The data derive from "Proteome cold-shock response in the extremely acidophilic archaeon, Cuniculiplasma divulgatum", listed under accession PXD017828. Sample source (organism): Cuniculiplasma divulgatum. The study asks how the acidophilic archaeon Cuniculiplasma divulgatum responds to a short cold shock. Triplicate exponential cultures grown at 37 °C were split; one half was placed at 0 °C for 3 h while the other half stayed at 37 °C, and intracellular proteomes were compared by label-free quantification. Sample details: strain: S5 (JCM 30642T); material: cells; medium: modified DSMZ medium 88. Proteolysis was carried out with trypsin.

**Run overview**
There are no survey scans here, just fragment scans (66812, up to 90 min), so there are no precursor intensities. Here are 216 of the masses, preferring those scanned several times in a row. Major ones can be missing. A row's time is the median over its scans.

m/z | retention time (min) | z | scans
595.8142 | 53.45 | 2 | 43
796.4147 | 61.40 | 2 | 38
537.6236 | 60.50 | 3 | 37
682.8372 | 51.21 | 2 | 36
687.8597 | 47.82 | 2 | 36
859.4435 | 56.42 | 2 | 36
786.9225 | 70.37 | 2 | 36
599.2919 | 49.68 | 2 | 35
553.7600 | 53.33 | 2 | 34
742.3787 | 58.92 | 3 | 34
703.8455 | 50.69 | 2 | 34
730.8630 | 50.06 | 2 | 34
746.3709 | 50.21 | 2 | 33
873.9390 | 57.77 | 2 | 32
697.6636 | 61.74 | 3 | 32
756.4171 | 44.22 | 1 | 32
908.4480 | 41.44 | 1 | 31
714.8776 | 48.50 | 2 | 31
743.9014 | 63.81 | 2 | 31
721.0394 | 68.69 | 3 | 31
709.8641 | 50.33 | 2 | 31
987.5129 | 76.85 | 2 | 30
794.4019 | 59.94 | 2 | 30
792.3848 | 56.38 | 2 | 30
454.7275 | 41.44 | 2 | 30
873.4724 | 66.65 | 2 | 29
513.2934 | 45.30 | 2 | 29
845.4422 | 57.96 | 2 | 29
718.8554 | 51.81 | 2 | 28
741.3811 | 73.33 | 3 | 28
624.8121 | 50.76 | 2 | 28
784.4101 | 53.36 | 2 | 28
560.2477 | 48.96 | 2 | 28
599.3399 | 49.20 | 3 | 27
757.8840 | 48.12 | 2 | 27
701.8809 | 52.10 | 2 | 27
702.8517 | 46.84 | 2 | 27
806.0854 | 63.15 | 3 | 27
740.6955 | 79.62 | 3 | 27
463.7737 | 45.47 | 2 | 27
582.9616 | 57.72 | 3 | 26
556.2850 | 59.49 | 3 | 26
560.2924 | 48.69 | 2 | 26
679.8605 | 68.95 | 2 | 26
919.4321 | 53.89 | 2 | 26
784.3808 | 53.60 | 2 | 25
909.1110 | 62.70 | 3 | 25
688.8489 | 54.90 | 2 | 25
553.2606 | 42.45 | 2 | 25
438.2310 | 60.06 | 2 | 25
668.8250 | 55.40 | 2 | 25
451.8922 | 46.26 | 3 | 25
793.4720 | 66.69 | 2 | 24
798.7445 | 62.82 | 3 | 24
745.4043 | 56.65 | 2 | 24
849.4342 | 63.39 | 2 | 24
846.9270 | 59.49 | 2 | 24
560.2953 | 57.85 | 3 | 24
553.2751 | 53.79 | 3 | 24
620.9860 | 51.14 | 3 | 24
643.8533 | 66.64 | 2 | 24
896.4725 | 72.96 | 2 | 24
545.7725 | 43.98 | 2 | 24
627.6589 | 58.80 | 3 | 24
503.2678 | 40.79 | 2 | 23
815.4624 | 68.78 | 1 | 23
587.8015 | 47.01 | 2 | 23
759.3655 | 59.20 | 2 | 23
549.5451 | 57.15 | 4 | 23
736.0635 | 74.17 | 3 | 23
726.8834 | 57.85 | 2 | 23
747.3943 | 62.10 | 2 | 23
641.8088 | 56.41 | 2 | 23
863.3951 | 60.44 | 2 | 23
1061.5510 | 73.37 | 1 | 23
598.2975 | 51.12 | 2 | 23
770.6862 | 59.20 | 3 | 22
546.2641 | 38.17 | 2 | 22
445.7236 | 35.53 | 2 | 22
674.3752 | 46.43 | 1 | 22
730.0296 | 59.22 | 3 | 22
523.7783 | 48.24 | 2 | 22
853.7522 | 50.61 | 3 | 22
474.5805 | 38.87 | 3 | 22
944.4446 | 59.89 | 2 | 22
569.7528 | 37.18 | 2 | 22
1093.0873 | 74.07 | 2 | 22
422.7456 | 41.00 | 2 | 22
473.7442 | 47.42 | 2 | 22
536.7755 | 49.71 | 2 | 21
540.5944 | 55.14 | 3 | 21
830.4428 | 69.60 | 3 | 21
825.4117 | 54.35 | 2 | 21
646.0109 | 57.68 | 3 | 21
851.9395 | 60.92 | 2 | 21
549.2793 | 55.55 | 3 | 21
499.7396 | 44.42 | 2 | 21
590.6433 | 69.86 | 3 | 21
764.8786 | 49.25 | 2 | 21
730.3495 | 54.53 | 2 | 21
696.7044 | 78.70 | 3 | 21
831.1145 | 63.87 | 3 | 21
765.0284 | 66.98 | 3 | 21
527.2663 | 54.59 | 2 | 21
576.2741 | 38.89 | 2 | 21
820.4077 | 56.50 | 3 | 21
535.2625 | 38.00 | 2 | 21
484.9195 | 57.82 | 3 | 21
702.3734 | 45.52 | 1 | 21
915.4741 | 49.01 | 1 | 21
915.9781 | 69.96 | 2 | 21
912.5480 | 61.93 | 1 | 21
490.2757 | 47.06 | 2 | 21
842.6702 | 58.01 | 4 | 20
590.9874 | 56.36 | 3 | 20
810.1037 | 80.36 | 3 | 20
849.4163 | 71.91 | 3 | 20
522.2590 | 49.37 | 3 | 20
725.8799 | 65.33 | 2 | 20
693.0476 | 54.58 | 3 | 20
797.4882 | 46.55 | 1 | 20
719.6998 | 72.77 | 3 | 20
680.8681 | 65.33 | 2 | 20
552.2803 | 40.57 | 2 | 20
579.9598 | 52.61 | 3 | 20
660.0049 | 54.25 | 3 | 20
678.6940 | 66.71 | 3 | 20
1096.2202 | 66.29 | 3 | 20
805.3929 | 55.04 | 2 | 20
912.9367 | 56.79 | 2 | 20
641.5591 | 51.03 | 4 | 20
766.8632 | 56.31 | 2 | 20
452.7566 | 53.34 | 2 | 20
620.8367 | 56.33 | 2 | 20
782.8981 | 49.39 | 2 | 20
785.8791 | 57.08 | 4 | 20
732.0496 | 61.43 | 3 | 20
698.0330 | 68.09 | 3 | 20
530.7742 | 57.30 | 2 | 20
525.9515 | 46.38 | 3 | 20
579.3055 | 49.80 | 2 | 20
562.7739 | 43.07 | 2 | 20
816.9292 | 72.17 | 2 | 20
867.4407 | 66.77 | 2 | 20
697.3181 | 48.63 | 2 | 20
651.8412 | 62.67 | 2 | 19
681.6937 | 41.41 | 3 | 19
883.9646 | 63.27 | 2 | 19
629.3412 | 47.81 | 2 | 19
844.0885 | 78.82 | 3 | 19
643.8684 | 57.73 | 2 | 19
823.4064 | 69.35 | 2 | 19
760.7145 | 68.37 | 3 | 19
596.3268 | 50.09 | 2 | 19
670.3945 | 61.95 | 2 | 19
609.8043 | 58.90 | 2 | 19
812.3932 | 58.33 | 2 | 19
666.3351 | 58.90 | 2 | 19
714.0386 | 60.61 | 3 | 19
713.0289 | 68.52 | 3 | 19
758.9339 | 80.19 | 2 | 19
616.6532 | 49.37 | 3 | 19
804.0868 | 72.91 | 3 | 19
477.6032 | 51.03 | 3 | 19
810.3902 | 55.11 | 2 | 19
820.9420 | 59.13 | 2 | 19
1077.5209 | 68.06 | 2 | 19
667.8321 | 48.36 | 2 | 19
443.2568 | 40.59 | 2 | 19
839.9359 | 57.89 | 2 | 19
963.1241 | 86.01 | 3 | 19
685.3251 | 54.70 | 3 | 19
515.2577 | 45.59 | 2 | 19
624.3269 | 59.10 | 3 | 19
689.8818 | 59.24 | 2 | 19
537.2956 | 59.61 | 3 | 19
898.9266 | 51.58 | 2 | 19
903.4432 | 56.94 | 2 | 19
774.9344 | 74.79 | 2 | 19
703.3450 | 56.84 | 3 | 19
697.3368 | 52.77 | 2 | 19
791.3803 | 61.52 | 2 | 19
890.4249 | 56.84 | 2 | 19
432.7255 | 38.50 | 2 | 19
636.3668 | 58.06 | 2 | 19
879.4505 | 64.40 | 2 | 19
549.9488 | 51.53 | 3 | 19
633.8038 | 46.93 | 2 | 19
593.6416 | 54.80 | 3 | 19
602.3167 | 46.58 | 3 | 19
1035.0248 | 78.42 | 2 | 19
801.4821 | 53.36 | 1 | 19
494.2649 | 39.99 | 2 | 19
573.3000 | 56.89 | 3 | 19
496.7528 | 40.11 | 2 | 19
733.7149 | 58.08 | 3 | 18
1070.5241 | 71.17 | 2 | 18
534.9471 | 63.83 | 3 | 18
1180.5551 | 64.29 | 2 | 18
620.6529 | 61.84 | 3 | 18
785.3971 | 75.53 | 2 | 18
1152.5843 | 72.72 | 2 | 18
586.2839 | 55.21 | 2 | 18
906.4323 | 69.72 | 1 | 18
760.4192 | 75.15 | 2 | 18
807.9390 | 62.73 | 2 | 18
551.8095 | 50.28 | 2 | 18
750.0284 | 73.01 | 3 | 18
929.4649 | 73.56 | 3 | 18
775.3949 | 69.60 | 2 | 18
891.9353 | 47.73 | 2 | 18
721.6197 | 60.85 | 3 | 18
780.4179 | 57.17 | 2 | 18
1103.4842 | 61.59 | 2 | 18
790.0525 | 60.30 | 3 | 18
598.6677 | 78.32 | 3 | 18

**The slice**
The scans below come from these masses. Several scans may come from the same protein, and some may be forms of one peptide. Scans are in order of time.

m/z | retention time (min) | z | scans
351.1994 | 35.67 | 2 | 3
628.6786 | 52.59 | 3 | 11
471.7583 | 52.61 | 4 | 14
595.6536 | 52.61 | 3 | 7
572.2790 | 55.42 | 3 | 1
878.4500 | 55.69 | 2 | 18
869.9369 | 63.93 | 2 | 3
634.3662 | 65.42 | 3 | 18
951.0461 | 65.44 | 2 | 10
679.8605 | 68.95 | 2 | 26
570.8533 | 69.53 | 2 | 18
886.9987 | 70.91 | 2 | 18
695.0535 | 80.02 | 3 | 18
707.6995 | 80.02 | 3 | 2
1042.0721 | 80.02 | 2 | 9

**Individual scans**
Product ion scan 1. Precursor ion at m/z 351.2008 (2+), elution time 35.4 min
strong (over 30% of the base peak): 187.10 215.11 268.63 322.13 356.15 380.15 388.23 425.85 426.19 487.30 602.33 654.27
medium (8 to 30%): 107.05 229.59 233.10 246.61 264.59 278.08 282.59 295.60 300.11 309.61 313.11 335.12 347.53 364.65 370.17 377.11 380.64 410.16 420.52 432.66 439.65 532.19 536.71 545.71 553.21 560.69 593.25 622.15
ID: VDVGVGR
ID confidence: 98%
Protein: Uncharacterized protein (CPM_0230, A0A1N5SKI5)
What each peak is:
y(5)	487.30
y(4)	388.23
y(6)	602.33
b(2)	215.11
a(2)	187.10

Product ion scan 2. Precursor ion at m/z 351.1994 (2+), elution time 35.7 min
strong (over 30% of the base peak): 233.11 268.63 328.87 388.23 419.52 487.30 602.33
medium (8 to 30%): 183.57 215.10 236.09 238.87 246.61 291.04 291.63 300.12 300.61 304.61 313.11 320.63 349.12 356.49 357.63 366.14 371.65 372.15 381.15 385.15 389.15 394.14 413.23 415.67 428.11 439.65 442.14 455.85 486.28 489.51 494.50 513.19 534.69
Same precursor as scan 1 and at about the same time. Recurring here: scan 1's b(2), y(4), y(5) and y(6).
ID: VDVGVGR
ID confidence: 98%
Protein: Uncharacterized protein (CPM_0230, A0A1N5SKI5)
What each peak is:
y(4)	388.23
y(5)	487.30
y(6)	602.33
b(2)	215.10

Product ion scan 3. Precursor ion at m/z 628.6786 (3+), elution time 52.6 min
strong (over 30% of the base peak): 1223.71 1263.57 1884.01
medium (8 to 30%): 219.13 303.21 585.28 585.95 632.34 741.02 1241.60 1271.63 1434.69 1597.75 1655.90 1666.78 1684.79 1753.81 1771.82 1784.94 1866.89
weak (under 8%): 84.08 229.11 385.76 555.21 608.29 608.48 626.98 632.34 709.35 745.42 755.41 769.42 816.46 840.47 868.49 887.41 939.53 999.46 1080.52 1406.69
ID: VEVRPSSLAEAIDVDKR
ID confidence: 90%
Protein: Amino acid-binding ACT domain protein (CPM_0303, A0A1N5SS79)
What each peak is:
p	1884.01
y(5)	632.34
y(15)	1655.90
y(2)	303.21
y(16)	1784.94
y(7)	816.46
b(2)	229.11
b(8)	868.49
b(9)	939.53
y(6)	745.42
b(7)	755.41

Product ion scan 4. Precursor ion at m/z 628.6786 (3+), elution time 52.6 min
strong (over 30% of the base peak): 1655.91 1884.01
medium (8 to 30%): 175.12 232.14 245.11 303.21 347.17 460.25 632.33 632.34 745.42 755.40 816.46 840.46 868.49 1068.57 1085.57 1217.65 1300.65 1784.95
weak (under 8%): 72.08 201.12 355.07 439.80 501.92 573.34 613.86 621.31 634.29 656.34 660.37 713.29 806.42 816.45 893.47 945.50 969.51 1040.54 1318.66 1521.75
Same precursor as scan 3 and at about the same time. Shared peaks include scan 3's b(7), b(8), y(2), y(5), y(6), y(7), y(15) and y(16).
ID: VEVRPSSLAEAIDVDKR
ID confidence: 99%
Protein: Amino acid-binding ACT domain protein (CPM_0303, A0A1N5SS79)
What each peak is:
p	1884.01
y(15)	1655.91
y(2)	303.21
y(16)	1784.95
y(5)	632.34
y(6)	745.42
y(7)	816.46
b(7)	755.40
b(8)	868.49
b(10)	1068.57
y(8)	945.50

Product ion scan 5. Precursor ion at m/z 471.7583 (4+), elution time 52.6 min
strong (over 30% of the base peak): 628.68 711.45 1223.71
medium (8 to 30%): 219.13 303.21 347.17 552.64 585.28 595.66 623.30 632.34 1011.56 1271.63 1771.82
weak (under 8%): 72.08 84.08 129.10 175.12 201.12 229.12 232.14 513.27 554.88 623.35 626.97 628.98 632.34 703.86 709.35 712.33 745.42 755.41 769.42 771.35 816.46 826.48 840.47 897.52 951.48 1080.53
Same neutral mass as scan 3, at another charge and at about the same time. The peaks in common include scan 3's b(2), b(7), y(2), y(5), y(6) and y(7).
ID: VEVRPSSLAEAIDVDKR
ID confidence: 99%
Protein: Amino acid-binding ACT domain protein (CPM_0303, A0A1N5SS79)
What each peak is:
p+++	628.68
y(2)	303.21
y(15)+++	552.64
y(16)+++	595.66
y(5)	632.34
b(7)	755.41
y(1)	175.12
b(2)	229.12
a(2)	201.12
y(6)	745.42
y(7)	816.46

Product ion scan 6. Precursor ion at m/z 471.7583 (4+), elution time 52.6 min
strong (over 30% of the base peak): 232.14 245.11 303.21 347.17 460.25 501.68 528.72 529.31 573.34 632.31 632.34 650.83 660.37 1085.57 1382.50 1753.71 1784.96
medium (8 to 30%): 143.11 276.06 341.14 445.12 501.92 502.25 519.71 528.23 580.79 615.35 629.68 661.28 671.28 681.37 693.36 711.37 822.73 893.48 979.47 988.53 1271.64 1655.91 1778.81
The same neutral mass as scan 3, at another charge and at about the same time. Recurring here: scan 3's y(2), y(5), y(15) and y(16).
ID: VEVRPSSLAEAIDVDKR
ID confidence: 90%
Protein: Amino acid-binding ACT domain protein (CPM_0303, A0A1N5SS79)
What each peak is:
y(2)	303.21
y(16)	1784.96
y(5)	632.34
y(15)	1655.91

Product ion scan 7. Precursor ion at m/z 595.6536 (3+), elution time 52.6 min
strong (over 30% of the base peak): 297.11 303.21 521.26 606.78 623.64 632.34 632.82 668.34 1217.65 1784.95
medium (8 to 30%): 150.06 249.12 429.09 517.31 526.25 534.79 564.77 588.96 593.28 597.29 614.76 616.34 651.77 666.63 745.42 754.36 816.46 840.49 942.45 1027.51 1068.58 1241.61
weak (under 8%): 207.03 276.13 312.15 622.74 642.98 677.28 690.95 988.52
Against scan 5, this peptide measures about 99.07 Da lighter. Shared peaks include that scan's y(2), y(5), y(6) and y(7).
ID: EVRPSSLAEAIDVDKR
ID confidence: 90%
Protein: Amino acid-binding ACT domain protein (CPM_0303, A0A1N5SS79)
What each peak is:
p	1784.95
y(5)	632.34
y(2)	303.21
y(6)	745.42
y(7)	816.46
y(4)	517.31

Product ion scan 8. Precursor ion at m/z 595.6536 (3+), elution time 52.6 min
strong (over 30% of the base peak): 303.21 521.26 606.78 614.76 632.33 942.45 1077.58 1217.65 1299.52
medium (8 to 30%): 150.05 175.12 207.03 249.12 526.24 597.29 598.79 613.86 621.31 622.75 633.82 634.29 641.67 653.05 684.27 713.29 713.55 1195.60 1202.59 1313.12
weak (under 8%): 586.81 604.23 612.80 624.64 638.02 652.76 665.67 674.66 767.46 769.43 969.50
Compared with scan 5, the neutral mass is about 99.07 Da lighter. The peaks in common include scan 5's y(1), y(2) and y(5).
ID: EVRPSSLAEAIDVDKR
ID confidence: 80%
Protein: Amino acid-binding ACT domain protein (CPM_0303, A0A1N5SS79), if the peptide is right
What each peak is:
y(5)	632.33
y(2)	303.21
y(1)	175.12
b(7)	769.43
b(9)	969.50

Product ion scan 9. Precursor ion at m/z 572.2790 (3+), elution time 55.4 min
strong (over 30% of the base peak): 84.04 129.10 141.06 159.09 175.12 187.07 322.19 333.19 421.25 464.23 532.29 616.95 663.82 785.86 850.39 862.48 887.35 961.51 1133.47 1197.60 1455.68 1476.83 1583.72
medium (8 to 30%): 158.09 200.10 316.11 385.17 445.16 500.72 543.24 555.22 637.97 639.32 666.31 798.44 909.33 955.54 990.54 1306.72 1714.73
ID: none found

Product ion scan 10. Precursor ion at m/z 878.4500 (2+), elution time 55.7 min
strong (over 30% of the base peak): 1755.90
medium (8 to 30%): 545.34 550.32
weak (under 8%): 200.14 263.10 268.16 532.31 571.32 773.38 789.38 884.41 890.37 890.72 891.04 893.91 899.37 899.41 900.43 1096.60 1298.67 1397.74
ID: QVMVSDPIISDEPVAR
ID confidence: 90%
Protein: Amino acid-binding ACT domain protein (CPM_0303, A0A1N5SS79)
What each peak is:
p	1755.90
y(10)	1096.60
y(12)	1298.67
y(5)	571.32
y(7)	773.38
y(13)	1397.74
a(2)	200.14

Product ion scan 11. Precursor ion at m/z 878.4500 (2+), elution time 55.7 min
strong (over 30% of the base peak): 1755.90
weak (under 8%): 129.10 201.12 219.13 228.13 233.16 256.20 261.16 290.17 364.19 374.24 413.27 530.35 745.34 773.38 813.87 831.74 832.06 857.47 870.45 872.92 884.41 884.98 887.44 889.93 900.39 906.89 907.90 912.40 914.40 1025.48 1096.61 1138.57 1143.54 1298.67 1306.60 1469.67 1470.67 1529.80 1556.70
Same precursor as scan 10 and at about the same time. The peaks in common include that scan's y(7), y(10) and y(12).
ID: QVMVSDPIISDEPVAR
ID confidence: 90%
Protein: Amino acid-binding ACT domain protein (CPM_0303, A0A1N5SS79)
What each peak is:
p	1755.90
y(10)	1096.61
y(12)	1298.67
b(8)	870.45
y(7)	773.38
b(2)	228.13

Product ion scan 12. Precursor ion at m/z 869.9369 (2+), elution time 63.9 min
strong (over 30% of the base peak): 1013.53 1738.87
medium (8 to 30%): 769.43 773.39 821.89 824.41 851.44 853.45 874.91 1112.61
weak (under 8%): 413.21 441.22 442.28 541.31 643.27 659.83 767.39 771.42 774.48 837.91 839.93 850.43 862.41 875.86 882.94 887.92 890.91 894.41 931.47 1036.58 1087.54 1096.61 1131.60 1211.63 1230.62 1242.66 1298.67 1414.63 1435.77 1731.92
Against scan 10, this peptide measures about 17.03 Da lighter. Shared peaks include scan 10's y(7), y(10) and y(12).
ID: [-17.0265]-QVMVSDPIISDEPVAR
ID confidence: 90%
Protein: Amino acid-binding ACT domain protein (CPM_0303, A0A1N5SS79)
What each peak is:
p	1738.87
y(7)	773.39
y(10)	1096.61
y(12)	1298.67
y(11)	1211.63
b(4)	441.22
y(4)	442.28
b(6)	643.27

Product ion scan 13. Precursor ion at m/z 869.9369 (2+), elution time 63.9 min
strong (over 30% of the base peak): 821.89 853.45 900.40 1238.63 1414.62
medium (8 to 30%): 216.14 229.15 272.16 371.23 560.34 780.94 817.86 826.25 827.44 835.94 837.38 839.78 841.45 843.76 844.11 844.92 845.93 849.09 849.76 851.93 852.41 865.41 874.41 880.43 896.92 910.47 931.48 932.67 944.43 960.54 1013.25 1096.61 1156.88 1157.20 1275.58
ID: [-17.0265]-QVMVSDPIISDEPVAR
ID confidence: 60%
Protein: Amino acid-binding ACT domain protein (CPM_0303, A0A1N5SS79), if the peptide is right
What each peak is:
y(10)	1096.61

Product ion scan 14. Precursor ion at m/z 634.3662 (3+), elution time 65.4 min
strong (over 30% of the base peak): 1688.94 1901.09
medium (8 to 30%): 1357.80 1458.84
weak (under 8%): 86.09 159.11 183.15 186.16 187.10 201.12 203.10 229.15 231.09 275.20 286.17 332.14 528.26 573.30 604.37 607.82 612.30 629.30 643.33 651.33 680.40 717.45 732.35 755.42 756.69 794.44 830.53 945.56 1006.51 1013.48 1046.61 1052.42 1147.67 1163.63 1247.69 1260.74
ID: IVTETPITTDLLSEIKK
ID confidence: 99%
Protein: Amino acid-binding ACT domain protein (CPM_0303, A0A1N5SS79)
What each peak is:
p	1901.09
y(15)	1688.94
y(12)	1357.80
y(13)	1458.84
y(10)	1147.67
y(9)	1046.61
y(8)	945.56
y(5)	604.37
y(6)	717.45
y(11)	1260.74
y(7)	830.53
y(14)++	794.44
y(2)	275.20

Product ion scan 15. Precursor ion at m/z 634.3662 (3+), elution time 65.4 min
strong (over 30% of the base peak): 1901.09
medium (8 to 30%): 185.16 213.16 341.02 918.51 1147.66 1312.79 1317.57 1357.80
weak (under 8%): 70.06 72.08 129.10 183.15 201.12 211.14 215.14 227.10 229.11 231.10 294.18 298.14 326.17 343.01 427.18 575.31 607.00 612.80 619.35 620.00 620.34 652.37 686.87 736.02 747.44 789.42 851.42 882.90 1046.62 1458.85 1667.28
Same precursor as scan 14 and at about the same time. The peaks in common include that scan's y(9), y(10), y(12) and y(13).
ID: IVTETPITTDLLSEIKK
ID confidence: 90%
Protein: Amino acid-binding ACT domain protein (CPM_0303, A0A1N5SS79)
What each peak is:
p	1901.09
y(12)	1357.80
y(10)	1147.66
y(13)	1458.85
y(5)-NH3++	294.18
y(9)	1046.62

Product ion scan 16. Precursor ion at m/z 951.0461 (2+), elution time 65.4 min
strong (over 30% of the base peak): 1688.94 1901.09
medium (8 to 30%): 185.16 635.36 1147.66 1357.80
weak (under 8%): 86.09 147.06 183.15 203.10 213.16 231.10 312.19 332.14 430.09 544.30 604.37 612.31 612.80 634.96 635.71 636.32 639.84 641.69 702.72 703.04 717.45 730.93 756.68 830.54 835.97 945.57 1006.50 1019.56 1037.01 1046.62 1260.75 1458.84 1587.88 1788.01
The same neutral mass as scan 14, in a different charge state and at about the same time. Shared peaks include scan 14's y(7), y(8), y(9), y(10), y(11), y(12), y(13) and y(15).
ID: IVTETPITTDLLSEIKK
ID confidence: 99%
Protein: Amino acid-binding ACT domain protein (CPM_0303, A0A1N5SS79)
What each peak is:
p	1901.09
y(15)	1688.94
y(12)	1357.80
y(10)	1147.66
b(2)	213.16
y(13)	1458.84
y(9)	1046.62
y(16)	1788.01
y(5)	604.37
y(8)	945.57
y(6)	717.45
y(7)	830.54
y(14)	1587.88
y(11)	1260.75
b(5)	544.30
y(15)-H2O++	835.97

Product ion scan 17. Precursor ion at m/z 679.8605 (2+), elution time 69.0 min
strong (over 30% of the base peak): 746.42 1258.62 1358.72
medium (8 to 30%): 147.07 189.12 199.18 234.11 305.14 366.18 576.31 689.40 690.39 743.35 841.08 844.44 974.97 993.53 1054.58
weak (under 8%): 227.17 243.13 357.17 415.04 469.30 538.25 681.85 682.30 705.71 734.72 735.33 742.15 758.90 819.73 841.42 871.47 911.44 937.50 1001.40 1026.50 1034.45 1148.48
ID: ELLNELQTIASQ
ID confidence: 90%
Protein: Uncharacterized protein (CPM_0230, A0A1N5SKI5)
What each peak is:
p	1358.72
y(2)	234.11
y(3)	305.14
b(9)	1054.58
b(2)	243.13

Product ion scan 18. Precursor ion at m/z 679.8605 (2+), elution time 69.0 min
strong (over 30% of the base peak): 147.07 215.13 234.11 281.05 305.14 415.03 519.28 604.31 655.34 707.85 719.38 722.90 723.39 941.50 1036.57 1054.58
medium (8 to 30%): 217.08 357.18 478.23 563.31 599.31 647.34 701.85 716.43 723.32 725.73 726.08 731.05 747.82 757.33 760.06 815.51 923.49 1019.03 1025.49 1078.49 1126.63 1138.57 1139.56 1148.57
Same precursor as scan 17 and at about the same time. Recurring here: that scan's b(9), y(2) and y(3).
ID: ELLNELQTIASQ
ID confidence: 99%
Protein: Uncharacterized protein (CPM_0230, A0A1N5SKI5)
What each peak is:
y(2)	234.11
b(9)	1054.58
y(3)	305.14
b(9)-H2O	1036.57
y(5)	519.28
b(8)	941.50
a(2)	215.13
b(8)-H2O	923.49
b(5)	599.31
int LNE	357.18
y(2)-NH3	217.08
y(6)	647.34

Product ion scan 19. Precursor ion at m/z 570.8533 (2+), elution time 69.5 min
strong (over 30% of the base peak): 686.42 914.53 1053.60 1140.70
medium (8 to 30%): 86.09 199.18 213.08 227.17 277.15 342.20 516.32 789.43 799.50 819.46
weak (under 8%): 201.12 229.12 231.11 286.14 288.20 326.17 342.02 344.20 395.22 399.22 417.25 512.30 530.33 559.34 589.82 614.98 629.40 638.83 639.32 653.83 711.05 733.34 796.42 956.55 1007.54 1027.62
ID: LLDLGIVEIR
ID confidence: 99%
Protein: Amino acid-binding ACT domain protein (CPM_0303, A0A1N5SS79)
What each peak is:
p	1140.70
y(8)	914.53
y(6)	686.42
b(3)	342.20
y(7)	799.50
a(2)	199.18
y(4)	516.32
b(2)	227.17
y(2)	288.20
y(9)	1027.62
int LD	229.12
y(5)	629.40
int DLG	286.14
y(3)	417.25
int LDLG	399.22
b(5)	512.30

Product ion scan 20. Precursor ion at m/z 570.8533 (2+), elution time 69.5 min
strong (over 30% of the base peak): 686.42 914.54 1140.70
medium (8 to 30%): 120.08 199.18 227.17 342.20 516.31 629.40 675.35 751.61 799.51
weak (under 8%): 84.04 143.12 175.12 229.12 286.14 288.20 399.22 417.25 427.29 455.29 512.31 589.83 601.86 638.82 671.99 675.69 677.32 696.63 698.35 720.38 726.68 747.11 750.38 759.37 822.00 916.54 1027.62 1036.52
The same precursor as scan 19 and at about the same time. The peaks in common include that scan's y(2), y(3), y(4), y(5), y(6), y(7), y(8) and y(9).
ID: LLDLGIVEIR
ID confidence: 99%
Protein: Amino acid-binding ACT domain protein (CPM_0303, A0A1N5SS79)
What each peak is:
y(8)	914.54
p	1140.70
y(6)	686.42
b(3)	342.20
y(7)	799.51
a(2)	199.18
y(4)	516.31
y(5)	629.40
b(2)	227.17
y(2)	288.20
y(9)	1027.62
int LDLG	399.22
b(5)	512.31
y(1)	175.12
int DLG	286.14
y(3)	417.25
b(4)	455.29
a(4)	427.29

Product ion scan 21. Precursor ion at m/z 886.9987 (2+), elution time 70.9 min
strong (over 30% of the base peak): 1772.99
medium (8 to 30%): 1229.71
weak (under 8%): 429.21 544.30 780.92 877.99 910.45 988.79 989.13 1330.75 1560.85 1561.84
Relative to scan 14, the neutral mass is about 128.09 Da lighter. Moved by the same mass: that scan's y(12) to 1229.71 (y(11) here), y(13) to 1330.75 (y(12) here), y(15) to 1560.85 (y(14) here).
ID: IVTETPITTDLLSEIK
ID confidence: 60%
Protein: Amino acid-binding ACT domain protein (CPM_0303, A0A1N5SS79), if the peptide is right
What each peak is:
p	1772.99
y(11)	1229.71
b(5)	544.30
p-H2O++	877.99
y(12)	1330.75
y(14) isotope	1561.84
y(14)++	780.92
y(14)	1560.85

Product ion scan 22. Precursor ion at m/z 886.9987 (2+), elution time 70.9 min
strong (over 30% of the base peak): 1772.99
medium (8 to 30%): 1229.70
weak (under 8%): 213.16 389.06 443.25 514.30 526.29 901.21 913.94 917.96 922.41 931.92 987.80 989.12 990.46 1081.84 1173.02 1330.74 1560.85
Compared with scan 14, the neutral mass is about 128.09 Da lighter. Moved by the same mass: that scan's y(12) to 1229.70 (y(11) here), y(13) to 1330.74 (y(12) here), y(15) to 1560.85 (y(14) here).
ID: IVTETPITTDLLSEIK
ID confidence: 60%
Protein: Amino acid-binding ACT domain protein (CPM_0303, A0A1N5SS79), if the peptide is right
What each peak is:
p	1772.99
y(11)	1229.70
y(12)	1330.74
b(5)-H2O	526.29
b(2)	213.16
b(4)	443.25
y(14)	1560.85

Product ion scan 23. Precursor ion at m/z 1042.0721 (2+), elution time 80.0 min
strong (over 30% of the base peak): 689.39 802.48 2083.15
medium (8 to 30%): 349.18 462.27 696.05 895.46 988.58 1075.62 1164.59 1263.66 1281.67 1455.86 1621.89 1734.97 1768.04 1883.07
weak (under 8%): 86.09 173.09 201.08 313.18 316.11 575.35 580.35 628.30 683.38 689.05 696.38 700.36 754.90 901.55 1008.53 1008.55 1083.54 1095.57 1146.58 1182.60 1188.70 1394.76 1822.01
ID: AEDPSKPGIISSVINLISSR
ID confidence: 99%
Protein: Amino acid-binding ACT domain protein (CPM_0303, A0A1N5SS79)
What each peak is:
p	2083.15
y(7)	802.48
y(6)	689.39
y(18)	1883.07
y(10)	1075.62
y(4)	462.27
b(13)-H2O	1263.66
y(17)	1768.04
b(17)	1734.97
b(9)	895.46
b(16)	1621.89
b(13)	1281.67
b(12)-H2O	1164.59
y(3)	349.18
y(14)	1455.86
y(9)	988.58
b(14)	1394.76
y(8)	901.55
y(5)	575.35
b(3)	316.11
a(2)	173.09
b(2)	201.08
b(12)	1182.60
b(18)	1822.01
b(10)	1008.53
int PSKPGI	580.35
b(6)	628.30
b(15)++	754.90
y(11)	1188.70
b(11)	1095.57

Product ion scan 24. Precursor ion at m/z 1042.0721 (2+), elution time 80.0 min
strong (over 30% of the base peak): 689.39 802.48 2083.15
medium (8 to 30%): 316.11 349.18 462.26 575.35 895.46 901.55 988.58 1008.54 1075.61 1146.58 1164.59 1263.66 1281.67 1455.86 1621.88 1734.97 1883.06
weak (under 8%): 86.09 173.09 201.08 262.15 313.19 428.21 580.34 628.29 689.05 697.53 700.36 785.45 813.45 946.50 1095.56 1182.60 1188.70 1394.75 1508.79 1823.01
Same precursor as scan 23 and at about the same time. Recurring here: that scan's y(6), y(7), y(8), y(9), y(10), y(11), y(14) and y(18).
ID: AEDPSKPGIISSVINLISSR
ID confidence: 99%
Protein: Amino acid-binding ACT domain protein (CPM_0303, A0A1N5SS79)
What each peak is:
p	2083.15
y(6)	689.39
y(7)	802.48
y(10)	1075.61
b(9)	895.46
y(4)	462.26
y(18)	1883.06
y(3)	349.18
b(12)-H2O	1164.59
b(13)	1281.67
b(17)	1734.97
y(14)	1455.86
y(9)	988.58
b(10)	1008.54
y(5)	575.35
b(13)-H2O	1263.66
y(8)	901.55
b(16)	1621.88
b(3)	316.11
a(2)	173.09
b(2)	201.08
b(12)	1182.60
b(11)	1095.56
b(14)	1394.75
y(11)	1188.70
int PSK	313.19
int PSKPGI	580.34
int DPSK	428.21
y(2)	262.15
b(6)	628.29
b(15)	1508.79
y(7)-NH3	785.45
b(19)-NH3++	946.50

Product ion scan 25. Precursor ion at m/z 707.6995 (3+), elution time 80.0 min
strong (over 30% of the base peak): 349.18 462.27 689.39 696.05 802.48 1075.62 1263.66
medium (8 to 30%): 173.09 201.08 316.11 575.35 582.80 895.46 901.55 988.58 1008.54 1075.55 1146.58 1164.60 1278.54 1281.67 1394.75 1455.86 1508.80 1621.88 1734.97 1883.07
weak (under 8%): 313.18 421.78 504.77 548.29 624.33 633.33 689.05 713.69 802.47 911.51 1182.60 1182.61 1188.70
ID: no confident match

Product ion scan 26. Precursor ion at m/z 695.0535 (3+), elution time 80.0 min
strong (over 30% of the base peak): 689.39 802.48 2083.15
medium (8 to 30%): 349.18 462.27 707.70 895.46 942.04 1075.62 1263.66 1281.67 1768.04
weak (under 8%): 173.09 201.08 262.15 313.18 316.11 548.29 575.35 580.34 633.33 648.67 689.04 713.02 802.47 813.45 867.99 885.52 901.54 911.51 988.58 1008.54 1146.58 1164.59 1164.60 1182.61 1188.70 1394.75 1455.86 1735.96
Same neutral mass as scan 23, at another charge and at about the same time. Shared peaks include scan 23's y(6), y(7), y(8), y(9), y(10), y(11), y(14) and y(17).
ID: AEDPSKPGIISSVINLISSR
ID confidence: 99%
Protein: Amino acid-binding ACT domain protein (CPM_0303, A0A1N5SS79)
What each peak is:
p	2083.15
y(7)	802.48
y(6)	689.39
b(13)	1281.67
y(10)	1075.62
y(4)	462.27
y(17)	1768.04
y(18)++	942.04
y(3)	349.18
b(9)	895.46
b(13)-H2O	1263.66
y(9)	988.58
y(5)	575.35
b(10)	1008.54
y(14)	1455.86
b(3)	316.11
b(12)-H2O	1164.59
y(8)	901.54
b(2)	201.08
b(14)	1394.75
b(12)	1182.61
a(2)	173.09
b(17)++	867.99
y(11)	1188.70
p-H2O+++	689.04
b(18)++	911.51
y(2)	262.15
b(11)++	548.29
int PSKPGI	580.34

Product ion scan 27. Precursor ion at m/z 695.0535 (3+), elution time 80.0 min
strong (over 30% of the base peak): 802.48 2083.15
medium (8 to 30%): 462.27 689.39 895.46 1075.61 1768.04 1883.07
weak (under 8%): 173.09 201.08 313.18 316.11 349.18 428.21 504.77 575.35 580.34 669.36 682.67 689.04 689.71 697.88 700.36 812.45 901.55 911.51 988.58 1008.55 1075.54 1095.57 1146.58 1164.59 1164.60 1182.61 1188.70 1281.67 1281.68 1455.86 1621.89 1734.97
The same precursor as scan 26 and at about the same time. Shared peaks include that scan's y(6), y(7), y(8), y(9), y(10), y(11), y(14) and y(17).
ID: AEDPSKPGIISSVINLISSR
ID confidence: 99%
Protein: Amino acid-binding ACT domain protein (CPM_0303, A0A1N5SS79)
What each peak is:
p	2083.15
y(7)	802.48
y(6)	689.39
y(10)	1075.61
b(9)	895.46
y(4)	462.27
y(17)	1768.04
y(18)	1883.07
y(3)	349.18
b(17)	1734.97
y(9)	988.58
y(5)	575.35
b(3)	316.11
y(14)	1455.86
y(8)	901.55
b(12)	1182.61
b(10)	1008.55
b(13)	1281.67
b(12)-H2O	1164.59
a(2)	173.09
b(16)	1621.89
b(2)	201.08
b(11)	1095.57
p-H2O+++	689.04
b(14)++	697.88
b(18)++	911.51
b(10)++	504.77
y(11)	1188.70
int PSKPGI	580.34
int DPSK	428.21

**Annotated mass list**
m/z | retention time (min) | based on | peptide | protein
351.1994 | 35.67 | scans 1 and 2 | VDVGVGR | Uncharacterized protein (A0A1N5SKI5)
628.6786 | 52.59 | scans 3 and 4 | VEVRPSSLAEAIDVDKR | Amino acid-binding ACT domain protein (A0A1N5SS79)
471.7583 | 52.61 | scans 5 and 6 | VEVRPSSLAEAIDVDKR | Amino acid-binding ACT domain protein (A0A1N5SS79)
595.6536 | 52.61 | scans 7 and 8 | EVRPSSLAEAIDVDKR | Amino acid-binding ACT domain protein (A0A1N5SS79)
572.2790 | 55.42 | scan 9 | unlabelled | -
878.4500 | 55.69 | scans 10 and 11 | QVMVSDPIISDEPVAR | Amino acid-binding ACT domain protein (A0A1N5SS79)
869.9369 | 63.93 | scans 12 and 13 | [-17.0265]-QVMVSDPIISDEPVAR | Amino acid-binding ACT domain protein (A0A1N5SS79)
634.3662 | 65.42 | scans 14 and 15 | IVTETPITTDLLSEIKK | Amino acid-binding ACT domain protein (A0A1N5SS79)
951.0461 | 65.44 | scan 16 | IVTETPITTDLLSEIKK | Amino acid-binding ACT domain protein (A0A1N5SS79)
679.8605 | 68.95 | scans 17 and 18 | ELLNELQTIASQ | Uncharacterized protein (A0A1N5SKI5)
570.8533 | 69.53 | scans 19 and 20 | LLDLGIVEIR | Amino acid-binding ACT domain protein (A0A1N5SS79)
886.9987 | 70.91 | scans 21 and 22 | IVTETPITTDLLSEIK (uncertain) | Amino acid-binding ACT domain protein (A0A1N5SS79), if the peptide is right
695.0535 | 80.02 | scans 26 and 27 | AEDPSKPGIISSVINLISSR | Amino acid-binding ACT domain protein (A0A1N5SS79)
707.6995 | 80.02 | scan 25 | unlabelled | -
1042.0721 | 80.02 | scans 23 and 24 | AEDPSKPGIISSVINLISSR | Amino acid-binding ACT domain protein (A0A1N5SS79)

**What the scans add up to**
- Scans 1, 2, 17 and 18: 2 peptides of Uncharacterized protein (CPM_0230, A0A1N5SKI5). These scans cover residues 77-83 and 119-130 of its 130 residues.
- Scans 3, 4, 5, 6, 7, 10, 11, 12, 14, 15, 16, 19, 20, 23, 24, 26 and 27: 6 peptides of Amino acid-binding ACT domain protein (CPM_0303, A0A1N5SS79). These scans cover residues 44-60, 95-124 and 130-162 of its 172 residues. Scans 8, 13, 21 and 22 may belong here too.